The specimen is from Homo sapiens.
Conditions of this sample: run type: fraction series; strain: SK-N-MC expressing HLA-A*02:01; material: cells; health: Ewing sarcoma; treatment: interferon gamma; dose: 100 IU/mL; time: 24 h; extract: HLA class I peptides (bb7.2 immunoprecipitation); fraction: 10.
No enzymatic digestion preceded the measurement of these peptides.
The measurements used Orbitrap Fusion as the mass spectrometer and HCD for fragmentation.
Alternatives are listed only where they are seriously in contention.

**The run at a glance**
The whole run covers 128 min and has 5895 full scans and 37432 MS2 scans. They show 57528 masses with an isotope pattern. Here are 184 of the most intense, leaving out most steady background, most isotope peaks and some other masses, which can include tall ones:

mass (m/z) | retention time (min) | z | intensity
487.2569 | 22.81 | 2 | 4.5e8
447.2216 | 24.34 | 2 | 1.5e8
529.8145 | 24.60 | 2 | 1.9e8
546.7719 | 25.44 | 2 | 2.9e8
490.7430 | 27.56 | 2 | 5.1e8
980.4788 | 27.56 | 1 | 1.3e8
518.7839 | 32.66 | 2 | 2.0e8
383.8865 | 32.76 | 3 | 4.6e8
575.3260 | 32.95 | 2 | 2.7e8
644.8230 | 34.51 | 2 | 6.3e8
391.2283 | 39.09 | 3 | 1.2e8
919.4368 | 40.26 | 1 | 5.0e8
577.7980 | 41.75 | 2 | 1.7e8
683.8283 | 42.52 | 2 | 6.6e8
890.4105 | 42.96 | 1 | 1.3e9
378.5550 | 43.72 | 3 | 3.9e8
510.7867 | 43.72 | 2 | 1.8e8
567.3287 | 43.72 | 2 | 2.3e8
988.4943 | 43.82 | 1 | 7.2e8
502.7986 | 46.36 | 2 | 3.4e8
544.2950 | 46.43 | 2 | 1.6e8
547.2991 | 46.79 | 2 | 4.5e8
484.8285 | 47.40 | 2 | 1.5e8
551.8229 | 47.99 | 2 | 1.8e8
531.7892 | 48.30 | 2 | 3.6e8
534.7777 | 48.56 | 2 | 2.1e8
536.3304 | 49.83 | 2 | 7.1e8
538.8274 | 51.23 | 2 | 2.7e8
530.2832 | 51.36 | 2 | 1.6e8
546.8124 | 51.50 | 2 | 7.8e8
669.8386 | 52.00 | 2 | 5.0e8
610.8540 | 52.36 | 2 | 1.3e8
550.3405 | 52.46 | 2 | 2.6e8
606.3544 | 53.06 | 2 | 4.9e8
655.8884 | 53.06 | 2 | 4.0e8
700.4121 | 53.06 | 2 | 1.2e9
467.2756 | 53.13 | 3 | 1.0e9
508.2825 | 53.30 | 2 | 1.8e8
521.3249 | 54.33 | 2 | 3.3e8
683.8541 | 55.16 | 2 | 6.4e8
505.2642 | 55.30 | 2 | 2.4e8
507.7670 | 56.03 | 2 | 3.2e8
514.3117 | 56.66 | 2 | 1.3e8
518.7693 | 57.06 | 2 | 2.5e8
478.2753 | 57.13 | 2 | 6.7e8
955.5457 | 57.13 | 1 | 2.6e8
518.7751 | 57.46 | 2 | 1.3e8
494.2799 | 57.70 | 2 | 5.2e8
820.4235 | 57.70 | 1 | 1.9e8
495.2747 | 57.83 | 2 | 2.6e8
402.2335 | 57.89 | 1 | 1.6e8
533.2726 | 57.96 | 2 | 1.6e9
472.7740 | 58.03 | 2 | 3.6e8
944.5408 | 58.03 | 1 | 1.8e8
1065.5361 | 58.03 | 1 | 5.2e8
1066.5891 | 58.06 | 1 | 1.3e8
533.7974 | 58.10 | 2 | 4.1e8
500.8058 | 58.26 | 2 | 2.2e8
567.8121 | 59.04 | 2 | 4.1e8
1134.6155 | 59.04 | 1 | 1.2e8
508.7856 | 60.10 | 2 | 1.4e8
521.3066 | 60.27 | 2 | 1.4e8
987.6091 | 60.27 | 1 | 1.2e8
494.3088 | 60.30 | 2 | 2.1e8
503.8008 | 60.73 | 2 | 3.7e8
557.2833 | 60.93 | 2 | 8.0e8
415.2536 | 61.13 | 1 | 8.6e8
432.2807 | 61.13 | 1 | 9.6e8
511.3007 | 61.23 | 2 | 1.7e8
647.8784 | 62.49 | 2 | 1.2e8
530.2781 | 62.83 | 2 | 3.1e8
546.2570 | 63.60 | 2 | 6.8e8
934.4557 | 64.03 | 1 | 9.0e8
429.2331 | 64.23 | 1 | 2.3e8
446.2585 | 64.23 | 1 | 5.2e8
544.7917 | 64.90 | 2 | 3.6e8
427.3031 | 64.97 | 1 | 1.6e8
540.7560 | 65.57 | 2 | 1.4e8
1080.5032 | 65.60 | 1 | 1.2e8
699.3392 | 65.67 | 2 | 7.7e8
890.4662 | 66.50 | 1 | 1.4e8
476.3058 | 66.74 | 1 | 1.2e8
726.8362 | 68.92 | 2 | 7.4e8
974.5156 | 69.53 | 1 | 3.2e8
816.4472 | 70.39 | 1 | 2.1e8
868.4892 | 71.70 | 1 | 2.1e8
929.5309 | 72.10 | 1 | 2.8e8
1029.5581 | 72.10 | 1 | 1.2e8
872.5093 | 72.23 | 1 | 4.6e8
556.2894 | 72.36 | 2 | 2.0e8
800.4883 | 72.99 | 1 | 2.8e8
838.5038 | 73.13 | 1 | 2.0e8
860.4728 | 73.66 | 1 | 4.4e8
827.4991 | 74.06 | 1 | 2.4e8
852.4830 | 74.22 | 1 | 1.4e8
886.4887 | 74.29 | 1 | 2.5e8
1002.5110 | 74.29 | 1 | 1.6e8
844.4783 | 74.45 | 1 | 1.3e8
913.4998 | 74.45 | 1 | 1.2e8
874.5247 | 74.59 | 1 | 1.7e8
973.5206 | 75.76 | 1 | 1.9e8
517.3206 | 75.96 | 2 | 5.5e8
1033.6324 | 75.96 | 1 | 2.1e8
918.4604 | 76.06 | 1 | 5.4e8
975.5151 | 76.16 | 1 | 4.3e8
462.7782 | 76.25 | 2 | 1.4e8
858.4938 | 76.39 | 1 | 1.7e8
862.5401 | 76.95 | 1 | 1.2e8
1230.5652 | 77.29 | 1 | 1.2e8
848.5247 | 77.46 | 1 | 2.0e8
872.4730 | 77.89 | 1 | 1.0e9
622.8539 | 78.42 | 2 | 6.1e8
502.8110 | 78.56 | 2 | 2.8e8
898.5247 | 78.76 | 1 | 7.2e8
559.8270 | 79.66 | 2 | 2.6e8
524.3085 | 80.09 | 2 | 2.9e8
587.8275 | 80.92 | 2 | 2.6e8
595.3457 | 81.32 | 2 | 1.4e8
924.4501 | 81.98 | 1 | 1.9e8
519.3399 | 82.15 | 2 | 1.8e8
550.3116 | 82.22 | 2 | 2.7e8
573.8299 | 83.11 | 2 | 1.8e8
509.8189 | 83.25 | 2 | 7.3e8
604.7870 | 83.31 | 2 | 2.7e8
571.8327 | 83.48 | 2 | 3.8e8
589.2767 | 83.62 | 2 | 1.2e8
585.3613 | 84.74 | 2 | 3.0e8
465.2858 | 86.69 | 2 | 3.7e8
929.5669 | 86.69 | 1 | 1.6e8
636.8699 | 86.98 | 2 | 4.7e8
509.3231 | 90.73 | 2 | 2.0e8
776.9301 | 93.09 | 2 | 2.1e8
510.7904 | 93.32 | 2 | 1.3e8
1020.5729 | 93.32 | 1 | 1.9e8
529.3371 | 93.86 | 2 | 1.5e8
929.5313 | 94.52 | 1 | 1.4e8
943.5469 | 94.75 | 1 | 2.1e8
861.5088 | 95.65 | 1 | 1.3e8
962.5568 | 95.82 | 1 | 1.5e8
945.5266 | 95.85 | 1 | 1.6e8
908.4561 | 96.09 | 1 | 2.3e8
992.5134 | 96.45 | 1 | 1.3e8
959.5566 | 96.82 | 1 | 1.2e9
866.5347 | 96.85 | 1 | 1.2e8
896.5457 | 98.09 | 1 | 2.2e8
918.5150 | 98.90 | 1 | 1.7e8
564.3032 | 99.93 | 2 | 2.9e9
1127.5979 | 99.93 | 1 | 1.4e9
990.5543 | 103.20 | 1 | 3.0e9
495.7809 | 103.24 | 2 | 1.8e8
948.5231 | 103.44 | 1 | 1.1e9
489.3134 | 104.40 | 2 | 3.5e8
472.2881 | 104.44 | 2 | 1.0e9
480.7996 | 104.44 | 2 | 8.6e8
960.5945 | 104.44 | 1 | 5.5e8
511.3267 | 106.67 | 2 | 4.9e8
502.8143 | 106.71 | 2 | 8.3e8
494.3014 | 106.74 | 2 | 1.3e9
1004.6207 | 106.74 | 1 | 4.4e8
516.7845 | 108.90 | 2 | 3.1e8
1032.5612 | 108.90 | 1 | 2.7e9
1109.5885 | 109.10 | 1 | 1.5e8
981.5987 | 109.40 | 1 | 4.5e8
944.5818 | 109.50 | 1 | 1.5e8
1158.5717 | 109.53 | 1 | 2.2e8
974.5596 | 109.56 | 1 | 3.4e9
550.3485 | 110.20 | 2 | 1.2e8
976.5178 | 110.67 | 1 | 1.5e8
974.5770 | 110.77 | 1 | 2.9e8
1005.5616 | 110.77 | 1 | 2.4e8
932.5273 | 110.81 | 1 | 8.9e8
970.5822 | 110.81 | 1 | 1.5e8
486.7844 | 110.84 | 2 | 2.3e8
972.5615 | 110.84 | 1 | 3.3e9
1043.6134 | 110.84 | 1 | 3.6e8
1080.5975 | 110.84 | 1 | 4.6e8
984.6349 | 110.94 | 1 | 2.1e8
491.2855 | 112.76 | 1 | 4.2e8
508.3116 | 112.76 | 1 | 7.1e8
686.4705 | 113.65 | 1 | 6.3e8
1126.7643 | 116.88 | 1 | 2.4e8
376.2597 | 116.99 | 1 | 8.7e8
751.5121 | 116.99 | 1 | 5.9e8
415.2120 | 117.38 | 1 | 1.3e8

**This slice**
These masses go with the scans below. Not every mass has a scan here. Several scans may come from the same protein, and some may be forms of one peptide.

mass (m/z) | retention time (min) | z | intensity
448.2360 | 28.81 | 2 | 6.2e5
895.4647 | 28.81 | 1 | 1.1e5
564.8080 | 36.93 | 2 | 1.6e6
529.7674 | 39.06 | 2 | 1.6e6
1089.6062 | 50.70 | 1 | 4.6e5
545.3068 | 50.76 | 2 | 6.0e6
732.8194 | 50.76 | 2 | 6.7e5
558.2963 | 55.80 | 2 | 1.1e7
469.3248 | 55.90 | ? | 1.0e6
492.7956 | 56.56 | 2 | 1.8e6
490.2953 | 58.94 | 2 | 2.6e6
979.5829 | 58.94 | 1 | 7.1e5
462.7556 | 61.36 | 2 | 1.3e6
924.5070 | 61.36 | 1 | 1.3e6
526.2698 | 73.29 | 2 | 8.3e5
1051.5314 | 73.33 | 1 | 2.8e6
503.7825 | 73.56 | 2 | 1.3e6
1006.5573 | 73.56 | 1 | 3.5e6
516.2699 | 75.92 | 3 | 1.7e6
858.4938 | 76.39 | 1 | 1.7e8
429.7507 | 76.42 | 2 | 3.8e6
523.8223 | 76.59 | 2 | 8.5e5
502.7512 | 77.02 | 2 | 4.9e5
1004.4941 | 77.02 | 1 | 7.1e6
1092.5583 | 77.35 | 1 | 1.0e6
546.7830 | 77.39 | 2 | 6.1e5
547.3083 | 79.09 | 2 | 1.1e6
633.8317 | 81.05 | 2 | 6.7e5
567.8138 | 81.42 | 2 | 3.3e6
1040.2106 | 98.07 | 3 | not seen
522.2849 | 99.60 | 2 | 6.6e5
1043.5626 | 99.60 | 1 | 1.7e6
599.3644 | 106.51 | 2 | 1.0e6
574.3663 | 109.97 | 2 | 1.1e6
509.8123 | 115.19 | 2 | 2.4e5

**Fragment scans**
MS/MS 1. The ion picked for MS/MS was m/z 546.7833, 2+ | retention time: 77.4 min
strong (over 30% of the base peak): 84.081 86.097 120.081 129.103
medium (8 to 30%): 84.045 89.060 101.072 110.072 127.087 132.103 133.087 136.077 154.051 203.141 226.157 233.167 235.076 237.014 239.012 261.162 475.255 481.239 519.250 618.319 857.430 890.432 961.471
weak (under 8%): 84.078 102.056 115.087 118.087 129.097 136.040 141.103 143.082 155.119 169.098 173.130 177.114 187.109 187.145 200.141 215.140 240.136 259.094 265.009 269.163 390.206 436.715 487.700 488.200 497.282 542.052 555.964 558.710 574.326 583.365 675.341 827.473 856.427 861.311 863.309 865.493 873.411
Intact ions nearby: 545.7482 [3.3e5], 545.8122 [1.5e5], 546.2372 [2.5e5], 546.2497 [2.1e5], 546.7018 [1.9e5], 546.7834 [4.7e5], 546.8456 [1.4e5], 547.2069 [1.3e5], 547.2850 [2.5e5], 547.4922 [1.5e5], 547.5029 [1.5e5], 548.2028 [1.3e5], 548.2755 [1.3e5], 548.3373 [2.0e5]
Suggested sequence: FLEEVGSQAL
Certainty: 99%
Protein: Cytochrome b-c1 complex subunit 2, mitochondrial (UQCRC2, P22695)
Fragment matches:
mz,ion
132.103,y1
203.141,y2
475.255,y5
574.326,y6
261.162,b2
390.206,b3
519.250,b4
618.319,b5
675.341,b6
890.432,b8
961.471,b9
873.411,b8-17
233.167,a2
84.045,E-18 immonium
86.097,L/I immonium
101.072,Q immonium
102.056,E immonium
120.081,F immonium

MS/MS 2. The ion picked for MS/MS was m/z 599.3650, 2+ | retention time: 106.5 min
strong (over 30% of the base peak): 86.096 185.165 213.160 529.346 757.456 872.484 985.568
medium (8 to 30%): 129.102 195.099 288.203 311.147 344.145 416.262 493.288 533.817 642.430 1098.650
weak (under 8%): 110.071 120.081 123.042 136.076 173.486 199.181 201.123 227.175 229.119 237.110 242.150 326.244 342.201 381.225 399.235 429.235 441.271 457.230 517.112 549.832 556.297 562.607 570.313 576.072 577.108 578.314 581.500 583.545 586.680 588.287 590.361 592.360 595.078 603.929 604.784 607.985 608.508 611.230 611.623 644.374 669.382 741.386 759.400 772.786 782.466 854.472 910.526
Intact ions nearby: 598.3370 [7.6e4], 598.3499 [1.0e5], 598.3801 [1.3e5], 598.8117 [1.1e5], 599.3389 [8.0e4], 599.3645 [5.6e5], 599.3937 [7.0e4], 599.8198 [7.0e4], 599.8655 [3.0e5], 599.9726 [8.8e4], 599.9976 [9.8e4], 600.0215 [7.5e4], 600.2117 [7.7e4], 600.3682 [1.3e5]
Suggested sequence: VLLDDILQRL
Certainty: 99%
Protein: Coiled-coil domain-containing protein 126 (CCDC126, Q96EE4)
Fragment matches:
mz,ion
288.203,y2
416.262,y3
529.346,y4
642.430,y5
757.456,y6
872.484,y7
985.568,y8
493.288,y8^2+
1098.650,y9
549.832,y9^2+
213.160,b2
326.244,b3
441.271,b4
556.297,b5
669.382,b6
782.466,b7
910.526,b8
533.817,b9^2+
399.235,y3-17
854.472,y7-18
185.165,a2
590.361,precursor-18^2+
199.181,int(LL-28)
201.123,int(LD-28)
227.175,int(LL)
229.119,int(LD)
242.150,int(LQ)
342.201,int(LLD)
344.145,int(LDD)
457.230,int(LLDD)
86.096,L/I immonium

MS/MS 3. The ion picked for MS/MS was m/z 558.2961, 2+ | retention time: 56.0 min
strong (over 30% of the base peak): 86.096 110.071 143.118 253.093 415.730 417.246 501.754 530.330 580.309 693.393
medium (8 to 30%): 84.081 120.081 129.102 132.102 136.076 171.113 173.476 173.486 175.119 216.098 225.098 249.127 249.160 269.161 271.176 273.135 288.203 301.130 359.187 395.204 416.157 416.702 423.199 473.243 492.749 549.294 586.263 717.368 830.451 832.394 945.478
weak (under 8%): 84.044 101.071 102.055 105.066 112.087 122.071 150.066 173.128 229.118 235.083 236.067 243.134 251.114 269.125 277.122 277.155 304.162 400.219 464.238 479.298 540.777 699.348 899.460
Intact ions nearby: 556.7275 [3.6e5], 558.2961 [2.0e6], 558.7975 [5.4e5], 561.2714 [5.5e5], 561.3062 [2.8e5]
Suggested sequence: GLDHYIERI
Certainty: 99%
Protein: KN motif and ankyrin repeat domain-containing protein 1 (KANK1, Q14678)
Fragment matches:
mz,ion
132.102,y1
288.203,y2
417.246,y3
530.330,y4
693.393,y5
830.451,y6
415.730,y6^2+
945.478,y7
473.243,y7^2+
171.113,b2
423.199,b4
586.263,b5
699.348,b6
492.749,b8^2+
271.176,y2-17
400.219,y3-17
464.238,y7-18^2+
143.118,a2
395.204,a4
549.294,precursor-18^2+
225.098,int(DH-28)
229.118,int(LD)
243.134,int(IE)
249.160,int(YI-28)
253.093,int(DH)
273.135,int(HY-28)
277.155,int(YI)
301.130,int(HY)
416.157,int(DHY)
84.044,E-18 immonium
86.096,L/I immonium
102.055,E immonium
110.071,H immonium
112.087,R-17 immonium
136.076,Y immonium

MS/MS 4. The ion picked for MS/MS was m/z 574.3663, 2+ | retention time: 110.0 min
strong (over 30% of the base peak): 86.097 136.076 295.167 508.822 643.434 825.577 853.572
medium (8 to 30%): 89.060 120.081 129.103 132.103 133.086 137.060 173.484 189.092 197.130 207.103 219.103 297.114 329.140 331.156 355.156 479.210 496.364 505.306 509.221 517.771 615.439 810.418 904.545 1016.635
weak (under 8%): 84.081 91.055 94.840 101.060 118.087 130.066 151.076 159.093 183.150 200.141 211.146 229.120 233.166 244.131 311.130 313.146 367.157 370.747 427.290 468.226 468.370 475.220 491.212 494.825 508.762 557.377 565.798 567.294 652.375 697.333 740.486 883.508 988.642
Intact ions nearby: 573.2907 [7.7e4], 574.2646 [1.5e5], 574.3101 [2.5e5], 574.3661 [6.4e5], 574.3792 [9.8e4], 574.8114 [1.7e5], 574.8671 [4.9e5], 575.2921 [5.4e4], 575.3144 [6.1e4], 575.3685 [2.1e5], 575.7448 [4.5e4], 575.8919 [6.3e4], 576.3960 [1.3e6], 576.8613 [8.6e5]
Suggested sequence: RLLIFPLYI
Certainty: 99%
Protein: Germ cell-less protein-like 1 (GMCL1, Q96IK5)
Fragment matches:
mz,ion
132.103,y1
295.167,y2
505.306,y4
652.375,y5
496.364,b4
643.434,b5
740.486,b6
370.747,b6^2+
853.572,b7
427.290,b7^2+
1016.635,b8
508.822,b8^2+
468.370,a4
615.439,a5
825.577,a7
988.642,a8
183.150,int(PL-28)
211.146,int(PL)
86.097,L/I immonium
120.081,F immonium
136.076,Y immonium

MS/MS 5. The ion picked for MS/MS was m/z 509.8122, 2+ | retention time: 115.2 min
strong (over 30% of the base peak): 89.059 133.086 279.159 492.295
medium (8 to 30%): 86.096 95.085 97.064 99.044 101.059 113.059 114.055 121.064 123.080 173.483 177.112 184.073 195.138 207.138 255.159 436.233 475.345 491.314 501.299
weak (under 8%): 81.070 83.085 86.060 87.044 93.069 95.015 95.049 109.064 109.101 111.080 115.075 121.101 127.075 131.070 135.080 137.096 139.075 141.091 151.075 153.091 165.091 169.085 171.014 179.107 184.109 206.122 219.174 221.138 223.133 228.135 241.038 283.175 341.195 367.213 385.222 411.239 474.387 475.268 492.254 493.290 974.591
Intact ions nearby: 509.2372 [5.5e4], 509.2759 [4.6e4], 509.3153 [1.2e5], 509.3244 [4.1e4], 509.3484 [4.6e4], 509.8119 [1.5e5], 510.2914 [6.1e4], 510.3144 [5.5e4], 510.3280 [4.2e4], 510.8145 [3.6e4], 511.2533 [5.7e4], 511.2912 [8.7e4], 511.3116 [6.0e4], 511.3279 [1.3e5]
Suggested sequence: unidentified

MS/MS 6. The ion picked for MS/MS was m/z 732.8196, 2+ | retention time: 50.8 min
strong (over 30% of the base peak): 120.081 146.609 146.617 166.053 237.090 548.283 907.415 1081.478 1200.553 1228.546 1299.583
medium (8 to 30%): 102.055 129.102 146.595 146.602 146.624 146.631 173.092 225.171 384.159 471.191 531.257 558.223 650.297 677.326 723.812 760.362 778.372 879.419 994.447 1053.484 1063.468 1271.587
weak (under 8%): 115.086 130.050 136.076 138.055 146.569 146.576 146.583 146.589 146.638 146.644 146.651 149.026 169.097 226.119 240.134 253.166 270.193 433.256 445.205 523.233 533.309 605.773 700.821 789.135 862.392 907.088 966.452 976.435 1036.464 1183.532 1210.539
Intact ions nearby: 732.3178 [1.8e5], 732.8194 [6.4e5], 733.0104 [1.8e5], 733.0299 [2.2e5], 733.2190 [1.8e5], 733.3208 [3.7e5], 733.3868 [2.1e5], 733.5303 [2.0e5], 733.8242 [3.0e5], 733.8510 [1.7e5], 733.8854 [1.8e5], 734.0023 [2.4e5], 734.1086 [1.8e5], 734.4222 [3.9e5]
Suggested sequence: RLYDETESSFAM(ox)
Certainty: 99%
Protein: Meiosis-specific with OB domain-containing protein (MEIOB, Q8N635)
Fragment matches:
mz,ion
166.053,y1
237.090,y2
384.159,y3
471.191,y4
558.223,y5
270.193,b2
433.256,b3
548.283,b4
677.326,b5
778.372,b6
907.415,b7
994.447,b8
1081.478,b9
1228.546,b10
1299.583,b11
650.297,b11^2+
173.092,y2-64
253.166,b2-17
531.257,b4-17
760.362,b6-18
445.205,b7-18^2+
976.435,b8-18
1063.468,b9-18
1210.539,b10-18
605.773,b10-18^2+
879.419,a7
966.452,a8
1053.484,a9
1200.553,a10
1271.587,a11
700.821,precursor-64^2+
723.812,precursor-18^2+
102.055,E immonium
120.081,F immonium
136.076,Y immonium

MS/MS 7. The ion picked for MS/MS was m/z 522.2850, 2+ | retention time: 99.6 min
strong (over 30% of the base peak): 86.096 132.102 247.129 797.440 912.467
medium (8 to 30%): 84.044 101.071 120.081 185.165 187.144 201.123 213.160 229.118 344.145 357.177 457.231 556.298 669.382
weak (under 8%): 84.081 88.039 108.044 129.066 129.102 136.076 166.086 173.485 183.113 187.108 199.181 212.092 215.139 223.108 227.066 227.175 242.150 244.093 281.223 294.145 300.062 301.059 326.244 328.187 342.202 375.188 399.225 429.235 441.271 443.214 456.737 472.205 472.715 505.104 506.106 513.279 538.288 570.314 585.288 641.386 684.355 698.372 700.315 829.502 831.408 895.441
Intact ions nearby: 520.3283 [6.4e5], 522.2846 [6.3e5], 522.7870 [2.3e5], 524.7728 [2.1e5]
Suggested sequence: VLLDDLQDL
Certainty: 99%
Protein: Coiled-coil alpha-helical rod protein 1 (CCHCR1, Q8TD31)
Fragment matches:
mz,ion
132.102,y1
247.129,y2
375.188,y3
831.408,y7
213.160,b2
326.244,b3
441.271,b4
556.298,b5
669.382,b6
797.440,b7
912.467,b8
229.118,y2-18
357.177,y3-18
585.288,y5-18
700.315,y6-18
538.288,b5-18
895.441,b8-17
185.165,a2
641.386,a6
513.279,precursor-18^2+
199.181,int(LL-28)
227.175,int(LL)
242.150,int(LQ)
244.093,int(QD)
342.202,int(LLD)
344.145,int(LDD)
457.231,int(LLDD)
472.205,int(DDLQ)
84.044,Q-17 immonium
86.096,L/I immonium
88.039,D immonium
101.071,Q immonium

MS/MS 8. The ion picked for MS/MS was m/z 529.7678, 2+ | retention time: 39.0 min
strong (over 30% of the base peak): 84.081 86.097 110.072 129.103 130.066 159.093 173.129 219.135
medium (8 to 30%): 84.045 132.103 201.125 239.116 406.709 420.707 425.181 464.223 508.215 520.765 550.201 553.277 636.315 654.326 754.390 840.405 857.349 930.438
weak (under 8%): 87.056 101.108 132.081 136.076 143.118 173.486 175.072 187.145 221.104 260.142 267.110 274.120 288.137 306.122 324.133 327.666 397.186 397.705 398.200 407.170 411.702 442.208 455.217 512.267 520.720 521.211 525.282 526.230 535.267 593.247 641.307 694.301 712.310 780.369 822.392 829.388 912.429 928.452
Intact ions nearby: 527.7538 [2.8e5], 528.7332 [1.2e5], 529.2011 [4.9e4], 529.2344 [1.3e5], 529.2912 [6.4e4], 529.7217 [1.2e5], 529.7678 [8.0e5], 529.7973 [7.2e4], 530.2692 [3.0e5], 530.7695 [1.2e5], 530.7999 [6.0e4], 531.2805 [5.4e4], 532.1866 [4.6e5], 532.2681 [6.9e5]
Suggested sequence: KTGEHTWSL
Certainty: 99%
Protein: Sestrin-2 (SESN2, P58004)
Fragment matches:
mz,ion
132.103,y1
219.135,y2
829.388,y7
930.438,y8
553.277,b5
654.326,b6
327.666,b6^2+
840.405,b7
420.707,b7^2+
464.223,b8^2+
201.125,y2-18
912.429,y8-18
535.267,b5-18
636.315,b6-18
822.392,b7-18
411.702,b7-18^2+
455.217,b8-18^2+
101.108,a1
525.282,a5
520.765,precursor-18^2+
221.104,int(HT-18)
239.116,int(HT)
260.142,int(TW-28)
267.110,int(EH)
274.120,int(WS)
288.137,int(TW)
306.122,int(GEH-18)
324.133,int(GEH)
425.181,int(TGEH)
84.045,E-18 immonium
84.081,K-17 immonium
86.097,L/I immonium
110.072,H immonium
159.093,W immonium

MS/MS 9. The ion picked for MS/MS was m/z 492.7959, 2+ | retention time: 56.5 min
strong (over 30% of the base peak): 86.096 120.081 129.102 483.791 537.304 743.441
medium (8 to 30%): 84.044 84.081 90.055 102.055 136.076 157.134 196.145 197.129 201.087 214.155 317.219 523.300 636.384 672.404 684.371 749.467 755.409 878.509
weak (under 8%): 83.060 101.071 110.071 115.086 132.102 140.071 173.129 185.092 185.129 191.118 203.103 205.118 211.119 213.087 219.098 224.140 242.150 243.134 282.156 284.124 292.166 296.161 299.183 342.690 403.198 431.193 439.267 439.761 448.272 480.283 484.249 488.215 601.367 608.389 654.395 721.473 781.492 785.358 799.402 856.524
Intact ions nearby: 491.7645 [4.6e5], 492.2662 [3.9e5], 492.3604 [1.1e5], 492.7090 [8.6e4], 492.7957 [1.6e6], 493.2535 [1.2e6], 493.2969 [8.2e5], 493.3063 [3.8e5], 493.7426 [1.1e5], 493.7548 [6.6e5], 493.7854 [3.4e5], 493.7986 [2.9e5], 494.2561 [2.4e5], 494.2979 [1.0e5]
Suggested sequence: QLAARILEA
Certainty: 99%
Protein: Fermitin family homolog 1 (FERMT1, Q9BQL6)
Fragment matches:
mz,ion
90.055,y1
219.098,y2
601.367,y5
672.404,y6
743.441,y7
856.524,y8
242.150,b2
448.272,b8^2+
201.087,y2-18
654.395,y6-18
224.140,b2-18
296.161,b3-17
523.300,b5-17
636.384,b6-17
749.467,b7-17
878.509,b8-17
439.267,b8-18^2+
439.761,b8-17^2+
101.071,a1
214.155,a2
483.791,precursor-18^2+
157.134,int(LA-28)
185.129,int(LA)
243.134,int(LE)
299.183,int(AAR)
84.044,E-18 immonium
86.096,L/I immonium
102.055,E immonium
Probable second peptide in the scan: ETAFGYKGL/2 at m/z 493.25, with y1 132.102, y3 317.219, y4 480.283, y5 537.304, y6 684.371, y7 755.409

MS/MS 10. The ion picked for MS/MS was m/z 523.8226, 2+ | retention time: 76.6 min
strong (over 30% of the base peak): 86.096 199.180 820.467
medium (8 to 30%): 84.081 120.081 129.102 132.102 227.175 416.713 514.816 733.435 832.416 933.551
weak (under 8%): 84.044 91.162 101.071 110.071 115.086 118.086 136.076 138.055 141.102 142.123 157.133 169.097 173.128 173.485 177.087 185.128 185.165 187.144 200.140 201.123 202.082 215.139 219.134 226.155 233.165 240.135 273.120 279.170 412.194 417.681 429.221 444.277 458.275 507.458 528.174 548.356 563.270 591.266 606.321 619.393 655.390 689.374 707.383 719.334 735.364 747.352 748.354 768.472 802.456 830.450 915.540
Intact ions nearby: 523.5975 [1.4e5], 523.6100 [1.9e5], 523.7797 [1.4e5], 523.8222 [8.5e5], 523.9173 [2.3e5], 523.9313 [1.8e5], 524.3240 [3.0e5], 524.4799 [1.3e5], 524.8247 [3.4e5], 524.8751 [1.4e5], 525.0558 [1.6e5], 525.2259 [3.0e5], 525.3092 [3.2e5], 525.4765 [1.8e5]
Suggested sequence: ILSNARLFL
Certainty: 99%
Protein: Diacylglycerol O-acyltransferase 1 (DGAT1, O75907)
Fragment matches:
mz,ion
132.102,y1
279.170,y2
548.356,y4
619.393,y5
733.435,y6
820.467,y7
933.551,y8
227.175,b2
655.390,b6
768.472,b7
915.540,b8
458.275,b8^2+
802.456,y7-18
199.180,a2
514.816,precursor-18^2+
173.128,int(LS-28)
201.123,int(LS)
202.082,int(SN)
273.120,int(SNA)
429.221,int(SNAR)
86.096,L/I immonium
120.081,F immonium

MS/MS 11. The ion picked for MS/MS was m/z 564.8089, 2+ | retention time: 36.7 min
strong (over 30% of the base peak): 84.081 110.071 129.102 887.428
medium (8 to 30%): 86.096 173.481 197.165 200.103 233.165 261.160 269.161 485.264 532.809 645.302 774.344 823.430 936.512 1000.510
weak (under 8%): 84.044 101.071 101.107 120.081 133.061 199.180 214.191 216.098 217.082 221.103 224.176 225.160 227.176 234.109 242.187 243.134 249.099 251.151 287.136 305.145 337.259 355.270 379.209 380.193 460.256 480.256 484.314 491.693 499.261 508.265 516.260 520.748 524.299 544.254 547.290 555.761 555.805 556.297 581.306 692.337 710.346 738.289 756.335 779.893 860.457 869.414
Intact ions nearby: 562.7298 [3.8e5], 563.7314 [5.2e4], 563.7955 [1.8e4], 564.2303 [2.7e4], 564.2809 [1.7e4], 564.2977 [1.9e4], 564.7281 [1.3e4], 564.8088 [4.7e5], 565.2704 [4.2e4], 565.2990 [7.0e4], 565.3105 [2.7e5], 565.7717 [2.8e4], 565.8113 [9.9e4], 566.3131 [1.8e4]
Suggested sequence: KLLETM(ox)QHL
Certainty: 99%
Protein: Coiled-coil alpha-helical rod protein 1 (CCHCR1, Q8TD31)
Fragment matches:
mz,ion
269.161,y2
544.254,y4
645.302,y5
774.344,y6
887.428,y7
1000.510,y8
242.187,b2
355.270,b3
484.314,b4
860.457,b7
499.261,b8^2+
251.151,y2-18
379.209,y3-18
380.193,y3-17
480.256,y4-64
581.306,y5-64
710.346,y6-64
756.335,y6-18
823.430,y7-64
869.414,y7-18
936.512,y8-64
224.176,b2-18
225.160,b2-17
337.259,b3-18
101.107,a1
214.191,a2
532.809,precursor-64^2+
555.805,precursor-18^2+
556.297,precursor-17^2+
84.044,E-18 immonium
84.081,K-17 immonium
86.096,L/I immonium
101.071,Q immonium
110.071,H immonium

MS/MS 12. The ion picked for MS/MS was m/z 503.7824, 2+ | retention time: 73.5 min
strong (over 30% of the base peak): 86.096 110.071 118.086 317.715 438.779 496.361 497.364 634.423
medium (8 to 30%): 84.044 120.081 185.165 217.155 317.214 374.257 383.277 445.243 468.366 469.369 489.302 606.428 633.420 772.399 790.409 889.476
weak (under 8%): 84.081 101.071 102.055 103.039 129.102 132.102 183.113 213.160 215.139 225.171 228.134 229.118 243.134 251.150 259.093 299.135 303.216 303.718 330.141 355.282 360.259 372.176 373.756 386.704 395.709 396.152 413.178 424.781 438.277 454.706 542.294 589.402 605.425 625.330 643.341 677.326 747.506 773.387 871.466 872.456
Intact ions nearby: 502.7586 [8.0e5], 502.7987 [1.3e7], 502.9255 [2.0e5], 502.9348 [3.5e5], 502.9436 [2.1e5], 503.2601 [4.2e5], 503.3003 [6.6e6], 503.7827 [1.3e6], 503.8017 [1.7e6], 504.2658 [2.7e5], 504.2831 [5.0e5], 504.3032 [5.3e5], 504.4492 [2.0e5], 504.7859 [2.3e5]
Suggested sequence: VINSQTFVV
Certainty: 99%
Protein: Solute carrier family 41 member 3 (SLC41A3, Q96GZ6)
Fragment matches:
mz,ion
118.086,y1
217.155,y2
213.160,b2
542.294,b5
643.341,b6
790.409,b7
889.476,b8
625.330,b6-18
772.399,b7-18
773.387,b7-17
871.466,b8-18
872.456,b8-17
185.165,a2
330.141,int(NSQ)
84.044,Q-17 immonium
86.096,L/I immonium
101.071,Q immonium
120.081,F immonium

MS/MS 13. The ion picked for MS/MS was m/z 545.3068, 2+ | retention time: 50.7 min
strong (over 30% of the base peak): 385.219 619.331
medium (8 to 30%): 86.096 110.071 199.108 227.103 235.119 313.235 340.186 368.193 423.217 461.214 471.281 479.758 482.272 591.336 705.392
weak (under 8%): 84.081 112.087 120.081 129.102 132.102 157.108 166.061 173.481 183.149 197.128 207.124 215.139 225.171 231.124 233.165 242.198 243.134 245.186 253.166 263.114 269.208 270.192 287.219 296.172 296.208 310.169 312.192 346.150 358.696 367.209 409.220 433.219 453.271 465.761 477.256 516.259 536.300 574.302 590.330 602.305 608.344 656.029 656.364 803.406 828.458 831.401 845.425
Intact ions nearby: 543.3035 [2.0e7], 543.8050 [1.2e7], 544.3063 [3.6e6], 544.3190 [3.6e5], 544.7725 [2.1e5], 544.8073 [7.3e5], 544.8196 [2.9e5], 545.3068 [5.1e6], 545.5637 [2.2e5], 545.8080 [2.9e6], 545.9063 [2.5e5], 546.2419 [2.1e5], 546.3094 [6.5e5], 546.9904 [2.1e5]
Suggested sequence: RLDPHPELL
Certainty: 99%
Protein: Histone-lysine N-methyltransferase EHMT2 (EHMT2, Q96KQ7)
Fragment matches:
mz,ion
132.102,y1
245.186,y2
471.281,y4
608.344,y5
705.392,y6
270.192,b2
385.219,b3
482.272,b4
619.331,b5
310.169,b5^2+
358.696,b6^2+
845.425,b7
423.217,b7^2+
479.758,b8^2+
453.271,y4-18
590.330,y5-18
253.166,b2-17
367.209,b3-18
368.193,b3-17
602.305,b5-17
242.198,a2
591.336,a5
536.300,precursor-18^2+
199.108,int(PE-28)
207.124,int(PH-28)
215.139,int(EL-28)
227.103,int(PE)
235.119,int(PH)
243.134,int(EL)
340.186,int(PEL)
461.214,int(PHPE)
574.302,int(PHPEL)
86.096,L/I immonium
110.071,H immonium
112.087,R-17 immonium

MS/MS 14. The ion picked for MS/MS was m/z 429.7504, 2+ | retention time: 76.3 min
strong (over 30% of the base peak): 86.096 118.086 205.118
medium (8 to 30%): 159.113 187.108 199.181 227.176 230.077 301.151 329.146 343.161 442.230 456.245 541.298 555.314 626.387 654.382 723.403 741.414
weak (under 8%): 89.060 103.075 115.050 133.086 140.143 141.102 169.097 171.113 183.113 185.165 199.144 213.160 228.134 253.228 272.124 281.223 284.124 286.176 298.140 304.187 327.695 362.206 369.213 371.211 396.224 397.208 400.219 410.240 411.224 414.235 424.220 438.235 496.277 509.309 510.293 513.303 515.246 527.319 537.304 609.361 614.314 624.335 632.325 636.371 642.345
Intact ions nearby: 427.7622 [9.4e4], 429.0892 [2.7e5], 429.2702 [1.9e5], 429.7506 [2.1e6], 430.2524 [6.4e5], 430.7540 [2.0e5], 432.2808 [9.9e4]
Suggested sequence: LLGGDVVSV
Certainty: 99%
Protein: TSC22 domain family protein 3 (TSC22D3, Q99576)
Fragment matches:
mz,ion
118.086,y1
205.118,y2
304.187,y3
632.325,y7
227.176,b2
456.245,b5
555.314,b6
654.382,b7
741.414,b8
187.108,y2-18
286.176,y3-18
614.314,y7-18
438.235,b5-18
537.304,b6-18
636.371,b7-18
723.403,b8-18
199.181,a2
527.319,a6
626.387,a7
115.050,int(GG)
171.113,int(LG)
199.144,int(VV)
228.134,int(LGG)
230.077,int(GGD)
272.124,int(GDV)
329.146,int(GGDV)
343.161,int(LGGD)
86.096,L/I immonium

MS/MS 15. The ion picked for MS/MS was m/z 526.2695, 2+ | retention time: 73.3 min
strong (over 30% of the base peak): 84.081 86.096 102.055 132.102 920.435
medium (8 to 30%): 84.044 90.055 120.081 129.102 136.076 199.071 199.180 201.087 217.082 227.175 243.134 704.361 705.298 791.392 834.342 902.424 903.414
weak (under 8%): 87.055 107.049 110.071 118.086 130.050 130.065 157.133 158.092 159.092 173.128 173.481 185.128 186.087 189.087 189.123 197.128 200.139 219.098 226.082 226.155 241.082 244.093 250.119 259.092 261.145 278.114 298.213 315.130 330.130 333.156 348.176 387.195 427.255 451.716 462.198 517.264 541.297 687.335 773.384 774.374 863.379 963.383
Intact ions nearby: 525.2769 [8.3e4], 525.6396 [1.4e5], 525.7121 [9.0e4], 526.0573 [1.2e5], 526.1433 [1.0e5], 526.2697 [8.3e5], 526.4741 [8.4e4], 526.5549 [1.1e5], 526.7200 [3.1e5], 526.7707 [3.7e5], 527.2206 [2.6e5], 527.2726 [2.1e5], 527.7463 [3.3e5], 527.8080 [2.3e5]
Suggested sequence: LLAENYSEL
Certainty: 99%
Protein: KN motif and ankyrin repeat domain-containing protein 1 (KANK1, Q14678)
Fragment matches:
mz,ion
132.102,y1
261.145,y2
348.176,y3
227.175,b2
298.213,b3
427.255,b4
541.297,b5
704.361,b6
791.392,b7
920.435,b8
243.134,y2-18
687.335,b6-17
773.384,b7-18
774.374,b7-17
902.424,b8-18
903.414,b8-17
199.180,a2
517.264,precursor-18^2+
157.133,int(LA-28)
185.128,int(LA)
189.087,int(SE-28)
199.071,int(SE-18)
201.087,int(AE)
217.082,int(SE)
226.082,int(EN-18)
244.093,int(EN)
250.119,int(NY-28)
278.114,int(NY)
315.130,int(AEN)
84.044,E-18 immonium
86.096,L/I immonium
87.055,N immonium
102.055,E immonium
136.076,Y immonium
Probable second peptide in the scan: NAFEGWEEA/2 at m/z 526.72, with y1 90.055, b2 186.087, y2 219.098, b3 333.156, b4 462.198, b6 705.298, b7 834.342, b8 963.383

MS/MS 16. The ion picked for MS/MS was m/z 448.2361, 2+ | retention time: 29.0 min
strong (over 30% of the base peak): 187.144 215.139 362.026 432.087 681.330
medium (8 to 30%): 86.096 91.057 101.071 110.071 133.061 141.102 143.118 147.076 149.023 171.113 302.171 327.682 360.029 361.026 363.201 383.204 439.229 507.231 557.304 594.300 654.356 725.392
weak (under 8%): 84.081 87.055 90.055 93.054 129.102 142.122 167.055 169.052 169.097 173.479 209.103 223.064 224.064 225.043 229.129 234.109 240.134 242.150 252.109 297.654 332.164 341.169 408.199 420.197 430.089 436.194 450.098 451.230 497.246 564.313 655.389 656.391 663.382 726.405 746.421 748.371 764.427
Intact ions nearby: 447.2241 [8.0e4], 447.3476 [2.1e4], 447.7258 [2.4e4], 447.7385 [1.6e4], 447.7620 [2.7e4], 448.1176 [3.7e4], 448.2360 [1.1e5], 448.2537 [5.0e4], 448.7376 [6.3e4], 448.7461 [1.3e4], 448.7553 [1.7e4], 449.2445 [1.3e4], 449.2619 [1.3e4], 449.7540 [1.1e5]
Suggested sequence: TLSPNHAGV
Certainty: 99%
Protein: Histone-lysine N-methyltransferase EHMT2 (EHMT2, Q96KQ7)
Fragment matches:
mz,ion
383.204,y4
497.246,y5
594.300,y6
297.654,y6^2+
681.330,y7
341.169,y7^2+
215.139,b2
302.171,b3
332.164,y7-18^2+
187.144,a2
439.229,precursor-18^2+
420.197,int(PNHA)
436.194,int(SPNH)
86.096,L/I immonium
87.055,N immonium
110.071,H immonium

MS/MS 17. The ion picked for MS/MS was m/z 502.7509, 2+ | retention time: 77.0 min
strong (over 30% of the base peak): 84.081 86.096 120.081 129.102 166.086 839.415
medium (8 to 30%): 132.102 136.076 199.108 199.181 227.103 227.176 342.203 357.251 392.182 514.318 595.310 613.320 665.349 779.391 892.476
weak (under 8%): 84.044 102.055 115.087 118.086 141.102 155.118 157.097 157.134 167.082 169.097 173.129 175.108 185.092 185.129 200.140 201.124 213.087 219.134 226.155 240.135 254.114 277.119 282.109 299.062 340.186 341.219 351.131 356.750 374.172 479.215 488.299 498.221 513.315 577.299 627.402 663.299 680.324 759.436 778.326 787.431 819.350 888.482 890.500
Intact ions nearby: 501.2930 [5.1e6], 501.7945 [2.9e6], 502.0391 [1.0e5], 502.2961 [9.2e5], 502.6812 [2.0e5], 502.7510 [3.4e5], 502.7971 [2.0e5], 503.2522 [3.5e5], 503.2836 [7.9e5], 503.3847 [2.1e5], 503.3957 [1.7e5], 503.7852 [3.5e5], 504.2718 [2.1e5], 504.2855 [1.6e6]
Suggested sequence: LLDPSSPEF
Certainty: 99%
Protein: Ephrin type-A receptor 4 (EPHA4, P54764)
Fragment matches:
mz,ion
166.086,y1
392.182,y3
479.215,y4
663.299,y6
778.326,y7
227.176,b2
342.203,b3
613.320,b6
839.415,b8
277.119,y2-18
374.172,y3-18
595.310,b6-18
199.181,a2
157.097,int(PS-28)
167.082,int(PS-18)
185.092,int(PS)
199.108,int(PE-28)
213.087,int(DP)
227.103,int(PE)
498.221,int(PSSPE)
84.044,E-18 immonium
86.096,L/I immonium
102.055,E immonium
120.081,F immonium

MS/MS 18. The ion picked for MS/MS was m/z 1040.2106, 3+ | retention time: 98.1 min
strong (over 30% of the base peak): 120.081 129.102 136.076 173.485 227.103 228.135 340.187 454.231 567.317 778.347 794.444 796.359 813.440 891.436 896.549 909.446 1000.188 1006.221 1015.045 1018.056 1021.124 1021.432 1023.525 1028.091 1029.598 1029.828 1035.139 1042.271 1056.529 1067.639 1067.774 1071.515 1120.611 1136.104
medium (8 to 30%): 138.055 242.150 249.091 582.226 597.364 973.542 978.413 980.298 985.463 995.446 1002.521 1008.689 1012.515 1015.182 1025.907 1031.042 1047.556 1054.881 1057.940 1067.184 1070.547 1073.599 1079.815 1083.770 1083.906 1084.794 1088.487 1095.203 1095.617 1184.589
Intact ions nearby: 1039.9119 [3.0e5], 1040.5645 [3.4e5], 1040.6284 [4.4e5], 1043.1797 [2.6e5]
Suggested sequence: unidentified

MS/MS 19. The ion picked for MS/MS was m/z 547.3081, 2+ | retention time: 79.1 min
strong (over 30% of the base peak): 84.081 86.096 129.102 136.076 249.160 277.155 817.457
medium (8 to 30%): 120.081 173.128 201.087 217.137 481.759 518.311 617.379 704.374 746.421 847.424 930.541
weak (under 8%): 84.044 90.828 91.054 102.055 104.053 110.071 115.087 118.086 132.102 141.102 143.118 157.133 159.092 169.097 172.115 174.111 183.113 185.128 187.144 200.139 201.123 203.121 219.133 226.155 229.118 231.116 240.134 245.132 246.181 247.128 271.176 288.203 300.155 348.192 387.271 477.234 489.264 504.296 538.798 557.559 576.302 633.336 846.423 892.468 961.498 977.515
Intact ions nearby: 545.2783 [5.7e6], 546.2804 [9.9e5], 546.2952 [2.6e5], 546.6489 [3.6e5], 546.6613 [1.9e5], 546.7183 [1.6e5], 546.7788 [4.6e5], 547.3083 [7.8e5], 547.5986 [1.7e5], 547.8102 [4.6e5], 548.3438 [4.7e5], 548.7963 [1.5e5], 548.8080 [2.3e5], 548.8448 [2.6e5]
Suggested sequence: YLAEVMVRL
Certainty: 99%
Protein: Solute carrier family 41 member 3 (SLC41A3, Q96GZ6)
Fragment matches:
mz,ion
132.102,y1
288.203,y2
387.271,y3
518.311,y4
617.379,y5
746.421,y6
817.457,y7
930.541,y8
277.155,b2
348.192,b3
477.234,b4
576.302,b5
481.759,b8^2+
271.176,y2-17
249.160,a2
538.798,precursor-17^2+
157.133,int(LA-28)
185.128,int(LA)
201.087,int(AE)
201.123,int(EV-28)
203.121,int(VM-28)
229.118,int(EV)
231.116,int(VM)
300.155,int(AEV)
84.044,E-18 immonium
86.096,L/I immonium
102.055,E immonium
104.053,M immonium
136.076,Y immonium

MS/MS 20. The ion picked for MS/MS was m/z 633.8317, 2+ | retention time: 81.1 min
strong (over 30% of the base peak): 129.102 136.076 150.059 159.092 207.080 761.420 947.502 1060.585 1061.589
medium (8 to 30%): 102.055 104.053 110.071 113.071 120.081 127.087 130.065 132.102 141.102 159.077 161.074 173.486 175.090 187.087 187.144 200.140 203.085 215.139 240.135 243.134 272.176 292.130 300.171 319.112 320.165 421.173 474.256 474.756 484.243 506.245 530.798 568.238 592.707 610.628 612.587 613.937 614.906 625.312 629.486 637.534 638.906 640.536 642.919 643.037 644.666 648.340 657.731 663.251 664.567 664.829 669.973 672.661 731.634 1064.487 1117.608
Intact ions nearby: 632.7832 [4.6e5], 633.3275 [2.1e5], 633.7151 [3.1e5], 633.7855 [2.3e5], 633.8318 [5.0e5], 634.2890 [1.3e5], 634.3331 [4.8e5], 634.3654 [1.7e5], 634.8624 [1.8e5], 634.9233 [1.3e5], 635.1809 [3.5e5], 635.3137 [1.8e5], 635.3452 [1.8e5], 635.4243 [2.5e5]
Suggested sequence: KVYQEIWIGM
Certainty: 99%
Protein: ATP synthase F(0) complex subunit j, mitochondrial (ATP5MJ, P56378)
Fragment matches:
mz,ion
150.059,y1
207.080,y2
320.165,y3
506.245,y4
648.340,b5
761.420,b6
947.502,b7
474.256,b7^2+
1060.585,b8
530.798,b8^2+
1117.608,b9
215.139,int(EI-28)
243.134,int(EI)
272.176,int(IW-28)
292.130,int(YQ)
300.171,int(IW)
421.173,int(YQE)
102.055,E immonium
104.053,M immonium
136.076,Y immonium
159.092,W immonium
474.756,b7^2+ isotope
1061.589,b8 isotope

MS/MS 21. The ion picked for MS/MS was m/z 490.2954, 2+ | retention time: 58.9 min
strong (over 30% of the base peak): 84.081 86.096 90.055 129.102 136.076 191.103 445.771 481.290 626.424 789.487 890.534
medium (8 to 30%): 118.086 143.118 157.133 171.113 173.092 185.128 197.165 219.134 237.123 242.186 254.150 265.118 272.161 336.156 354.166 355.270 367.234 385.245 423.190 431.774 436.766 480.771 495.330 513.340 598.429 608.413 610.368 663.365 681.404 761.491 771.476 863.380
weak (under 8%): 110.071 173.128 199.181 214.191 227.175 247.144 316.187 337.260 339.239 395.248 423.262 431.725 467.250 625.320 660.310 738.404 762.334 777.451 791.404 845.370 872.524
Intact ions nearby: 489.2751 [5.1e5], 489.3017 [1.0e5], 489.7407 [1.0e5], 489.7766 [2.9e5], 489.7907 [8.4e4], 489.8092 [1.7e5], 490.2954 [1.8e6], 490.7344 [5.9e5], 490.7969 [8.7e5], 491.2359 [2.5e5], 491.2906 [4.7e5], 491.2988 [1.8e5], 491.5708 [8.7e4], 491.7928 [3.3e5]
Suggested sequence: KLLGTIYTA
Certainty: 99%
Protein: Hydroxysteroid dehydrogenase-like protein 2 (HSDL2, Q6YN16)
Fragment matches:
mz,ion
90.055,y1
191.103,y2
354.166,y3
467.250,y4
625.320,y6
738.404,y7
242.186,b2
355.270,b3
513.340,b5
626.424,b6
789.487,b7
395.248,b7^2+
890.534,b8
445.771,b8^2+
173.092,y2-18
336.156,y3-18
337.260,b3-18
495.330,b5-18
608.413,b6-18
771.476,b7-18
872.524,b8-18
436.766,b8-18^2+
214.191,a2
598.429,a6
761.491,a7
481.290,precursor-18^2+
143.118,int(LG-28)
171.113,int(LG)
199.181,int(LL-28)
227.175,int(LL)
237.123,int(YT-28)
254.150,int(LGT-18)
265.118,int(YT)
272.161,int(LGT)
385.245,int(LLGT)
84.081,K-17 immonium
86.096,L/I immonium
136.076,Y immonium

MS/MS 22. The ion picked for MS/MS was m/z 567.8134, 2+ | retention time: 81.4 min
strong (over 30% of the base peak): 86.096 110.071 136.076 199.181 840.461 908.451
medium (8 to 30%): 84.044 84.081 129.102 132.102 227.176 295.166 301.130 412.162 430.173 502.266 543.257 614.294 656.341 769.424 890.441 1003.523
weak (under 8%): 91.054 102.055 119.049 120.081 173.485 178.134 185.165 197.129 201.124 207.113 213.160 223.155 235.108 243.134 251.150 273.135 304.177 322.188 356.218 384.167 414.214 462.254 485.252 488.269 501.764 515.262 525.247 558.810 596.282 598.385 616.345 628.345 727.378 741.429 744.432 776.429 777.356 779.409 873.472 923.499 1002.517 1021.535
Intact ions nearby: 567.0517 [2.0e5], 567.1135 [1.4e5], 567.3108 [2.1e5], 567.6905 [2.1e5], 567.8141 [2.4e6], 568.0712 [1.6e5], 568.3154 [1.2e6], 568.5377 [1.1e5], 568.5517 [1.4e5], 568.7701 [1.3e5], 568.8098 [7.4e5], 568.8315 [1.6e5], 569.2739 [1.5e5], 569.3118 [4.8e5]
Suggested sequence: LLEYHIAYL
Certainty: 99%
Protein: RNA-binding protein FXR1 (FXR1, P51114)
Fragment matches:
mz,ion
132.102,y1
295.166,y2
616.345,y5
779.409,y6
908.451,y7
1021.535,y8
227.176,b2
356.218,b3
656.341,b5
769.424,b6
840.461,b7
1003.523,b8
502.266,b8^2+
890.441,y7-18
199.181,a2
628.345,a5
741.429,a6
558.810,precursor-18^2+
207.113,int(AY-28)
223.155,int(HI-28)
235.108,int(AY)
243.134,int(LE)
251.150,int(HI)
273.135,int(YH-28)
301.130,int(YH)
322.188,int(HIA)
412.162,int(EYH-18)
414.214,int(YHI)
430.173,int(EYH)
485.252,int(YHIA)
543.257,int(LEYH)
84.044,E-18 immonium
86.096,L/I immonium
102.055,E immonium
110.071,H immonium
136.076,Y immonium

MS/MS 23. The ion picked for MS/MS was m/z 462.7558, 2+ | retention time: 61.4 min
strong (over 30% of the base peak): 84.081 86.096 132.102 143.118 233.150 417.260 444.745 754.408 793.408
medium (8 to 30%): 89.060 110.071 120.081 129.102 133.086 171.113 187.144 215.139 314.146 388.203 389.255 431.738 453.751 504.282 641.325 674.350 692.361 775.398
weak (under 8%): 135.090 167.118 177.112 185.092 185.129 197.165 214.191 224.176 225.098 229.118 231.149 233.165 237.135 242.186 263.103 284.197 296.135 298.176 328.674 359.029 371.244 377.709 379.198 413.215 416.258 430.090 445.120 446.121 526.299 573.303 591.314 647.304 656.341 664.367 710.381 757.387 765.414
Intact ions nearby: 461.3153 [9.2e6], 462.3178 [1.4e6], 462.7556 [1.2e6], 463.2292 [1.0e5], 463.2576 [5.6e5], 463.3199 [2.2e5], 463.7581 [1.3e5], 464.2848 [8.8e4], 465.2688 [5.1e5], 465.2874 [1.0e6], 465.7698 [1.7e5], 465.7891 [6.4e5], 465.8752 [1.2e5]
Suggested sequence: KLFDSTTL
Certainty: 99%
Protein: Eukaryotic translation initiation factor 3 subunit I (EIF3I, Q13347)
Fragment matches:
mz,ion
132.102,y1
233.150,y2
242.186,b2
389.255,b3
504.282,b4
591.314,b5
692.361,b6
793.408,b7
215.139,y2-18
224.176,b2-18
371.244,b3-18
573.303,b5-18
674.350,b6-18
775.398,b7-18
388.203,b7-18^2+
214.191,a2
664.367,a6
765.414,a7
453.751,precursor-18^2+
263.103,int(FD)
84.081,K-17 immonium
86.096,L/I immonium
120.081,F immonium

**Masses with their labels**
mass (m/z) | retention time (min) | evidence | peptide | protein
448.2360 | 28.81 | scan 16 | TLSPNHAGV | EHMT2
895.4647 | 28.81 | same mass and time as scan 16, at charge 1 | TLSPNHAGV | EHMT2
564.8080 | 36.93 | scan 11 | KLLETM(ox)QHL | CCHCR1
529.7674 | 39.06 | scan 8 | KTGEHTWSL | SESN2
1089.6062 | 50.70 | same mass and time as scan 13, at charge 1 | RLDPHPELL | EHMT2
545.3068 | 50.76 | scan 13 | RLDPHPELL | EHMT2
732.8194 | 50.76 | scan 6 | RLYDETESSFAM(ox) | MEIOB
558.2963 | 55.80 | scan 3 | GLDHYIERI | KANK1
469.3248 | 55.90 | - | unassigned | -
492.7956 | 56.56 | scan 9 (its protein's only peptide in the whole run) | QLAARILEA | FERMT1 (rests on one peptide)
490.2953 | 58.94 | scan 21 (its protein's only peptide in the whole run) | KLLGTIYTA | HSDL2 (rests on one peptide)
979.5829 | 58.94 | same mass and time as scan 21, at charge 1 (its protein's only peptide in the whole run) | KLLGTIYTA | HSDL2 (rests on one peptide)
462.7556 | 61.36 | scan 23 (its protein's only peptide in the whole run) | KLFDSTTL | EIF3I (rests on one peptide)
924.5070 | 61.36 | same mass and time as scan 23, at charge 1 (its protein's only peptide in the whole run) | KLFDSTTL | EIF3I (rests on one peptide)
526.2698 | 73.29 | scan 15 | LLAENYSEL | KANK1
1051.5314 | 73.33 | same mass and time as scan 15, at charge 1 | LLAENYSEL | KANK1
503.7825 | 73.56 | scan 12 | VINSQTFVV | SLC41A3
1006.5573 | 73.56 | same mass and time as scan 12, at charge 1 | VINSQTFVV | SLC41A3
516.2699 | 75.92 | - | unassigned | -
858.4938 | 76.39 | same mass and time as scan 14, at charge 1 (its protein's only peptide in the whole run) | LLGGDVVSV | TSC22D3 (rests on one peptide)
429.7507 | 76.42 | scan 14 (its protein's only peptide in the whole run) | LLGGDVVSV | TSC22D3 (rests on one peptide)
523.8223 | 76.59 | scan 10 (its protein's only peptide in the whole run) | ILSNARLFL | DGAT1 (rests on one peptide)
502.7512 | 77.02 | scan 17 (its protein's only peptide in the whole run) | LLDPSSPEF | EPHA4 (rests on one peptide)
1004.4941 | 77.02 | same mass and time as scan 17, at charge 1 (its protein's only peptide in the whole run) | LLDPSSPEF | EPHA4 (rests on one peptide)
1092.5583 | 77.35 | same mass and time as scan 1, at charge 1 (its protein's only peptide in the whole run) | FLEEVGSQAL | UQCRC2 (rests on one peptide)
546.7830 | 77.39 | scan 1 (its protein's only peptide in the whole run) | FLEEVGSQAL | UQCRC2 (rests on one peptide)
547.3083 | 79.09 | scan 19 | YLAEVMVRL | SLC41A3
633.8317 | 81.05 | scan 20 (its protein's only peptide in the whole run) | KVYQEIWIGM | ATP5MJ (rests on one peptide)
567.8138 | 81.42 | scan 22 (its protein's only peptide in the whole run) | LLEYHIAYL | FXR1 (rests on one peptide)
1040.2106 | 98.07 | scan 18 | unassigned | -
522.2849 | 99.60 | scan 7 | VLLDDLQDL | CCHCR1
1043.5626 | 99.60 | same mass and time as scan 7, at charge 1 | VLLDDLQDL | CCHCR1
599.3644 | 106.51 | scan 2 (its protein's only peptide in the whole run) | VLLDDILQRL | CCDC126 (rests on one peptide)
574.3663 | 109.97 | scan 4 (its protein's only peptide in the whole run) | RLLIFPLYI | GMCL1 (rests on one peptide)
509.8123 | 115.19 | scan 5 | unassigned | -

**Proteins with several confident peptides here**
- Scans 3 and 15: 2 peptides of KN motif and ankyrin repeat domain-containing protein 1 (KANK1, Q14678). These scans cover residues 822-830 and 840-848 of its 1352 residues.
- Scans 7 and 11: 2 peptides of Coiled-coil alpha-helical rod protein 1 (CCHCR1, Q8TD31). These scans cover residues 272-280 and 746-754 of its 782 residues.
- Scans 12 and 19: 2 peptides of Solute carrier family 41 member 3 (SLC41A3, Q96GZ6). These scans cover residues 401-409 and 424-432 of its 507 residues.
- Scans 13 and 16: 2 peptides of Histone-lysine N-methyltransferase EHMT2 (EHMT2, Q96KQ7). These scans cover residues 399-407 and 1191-1199 of its 1210 residues.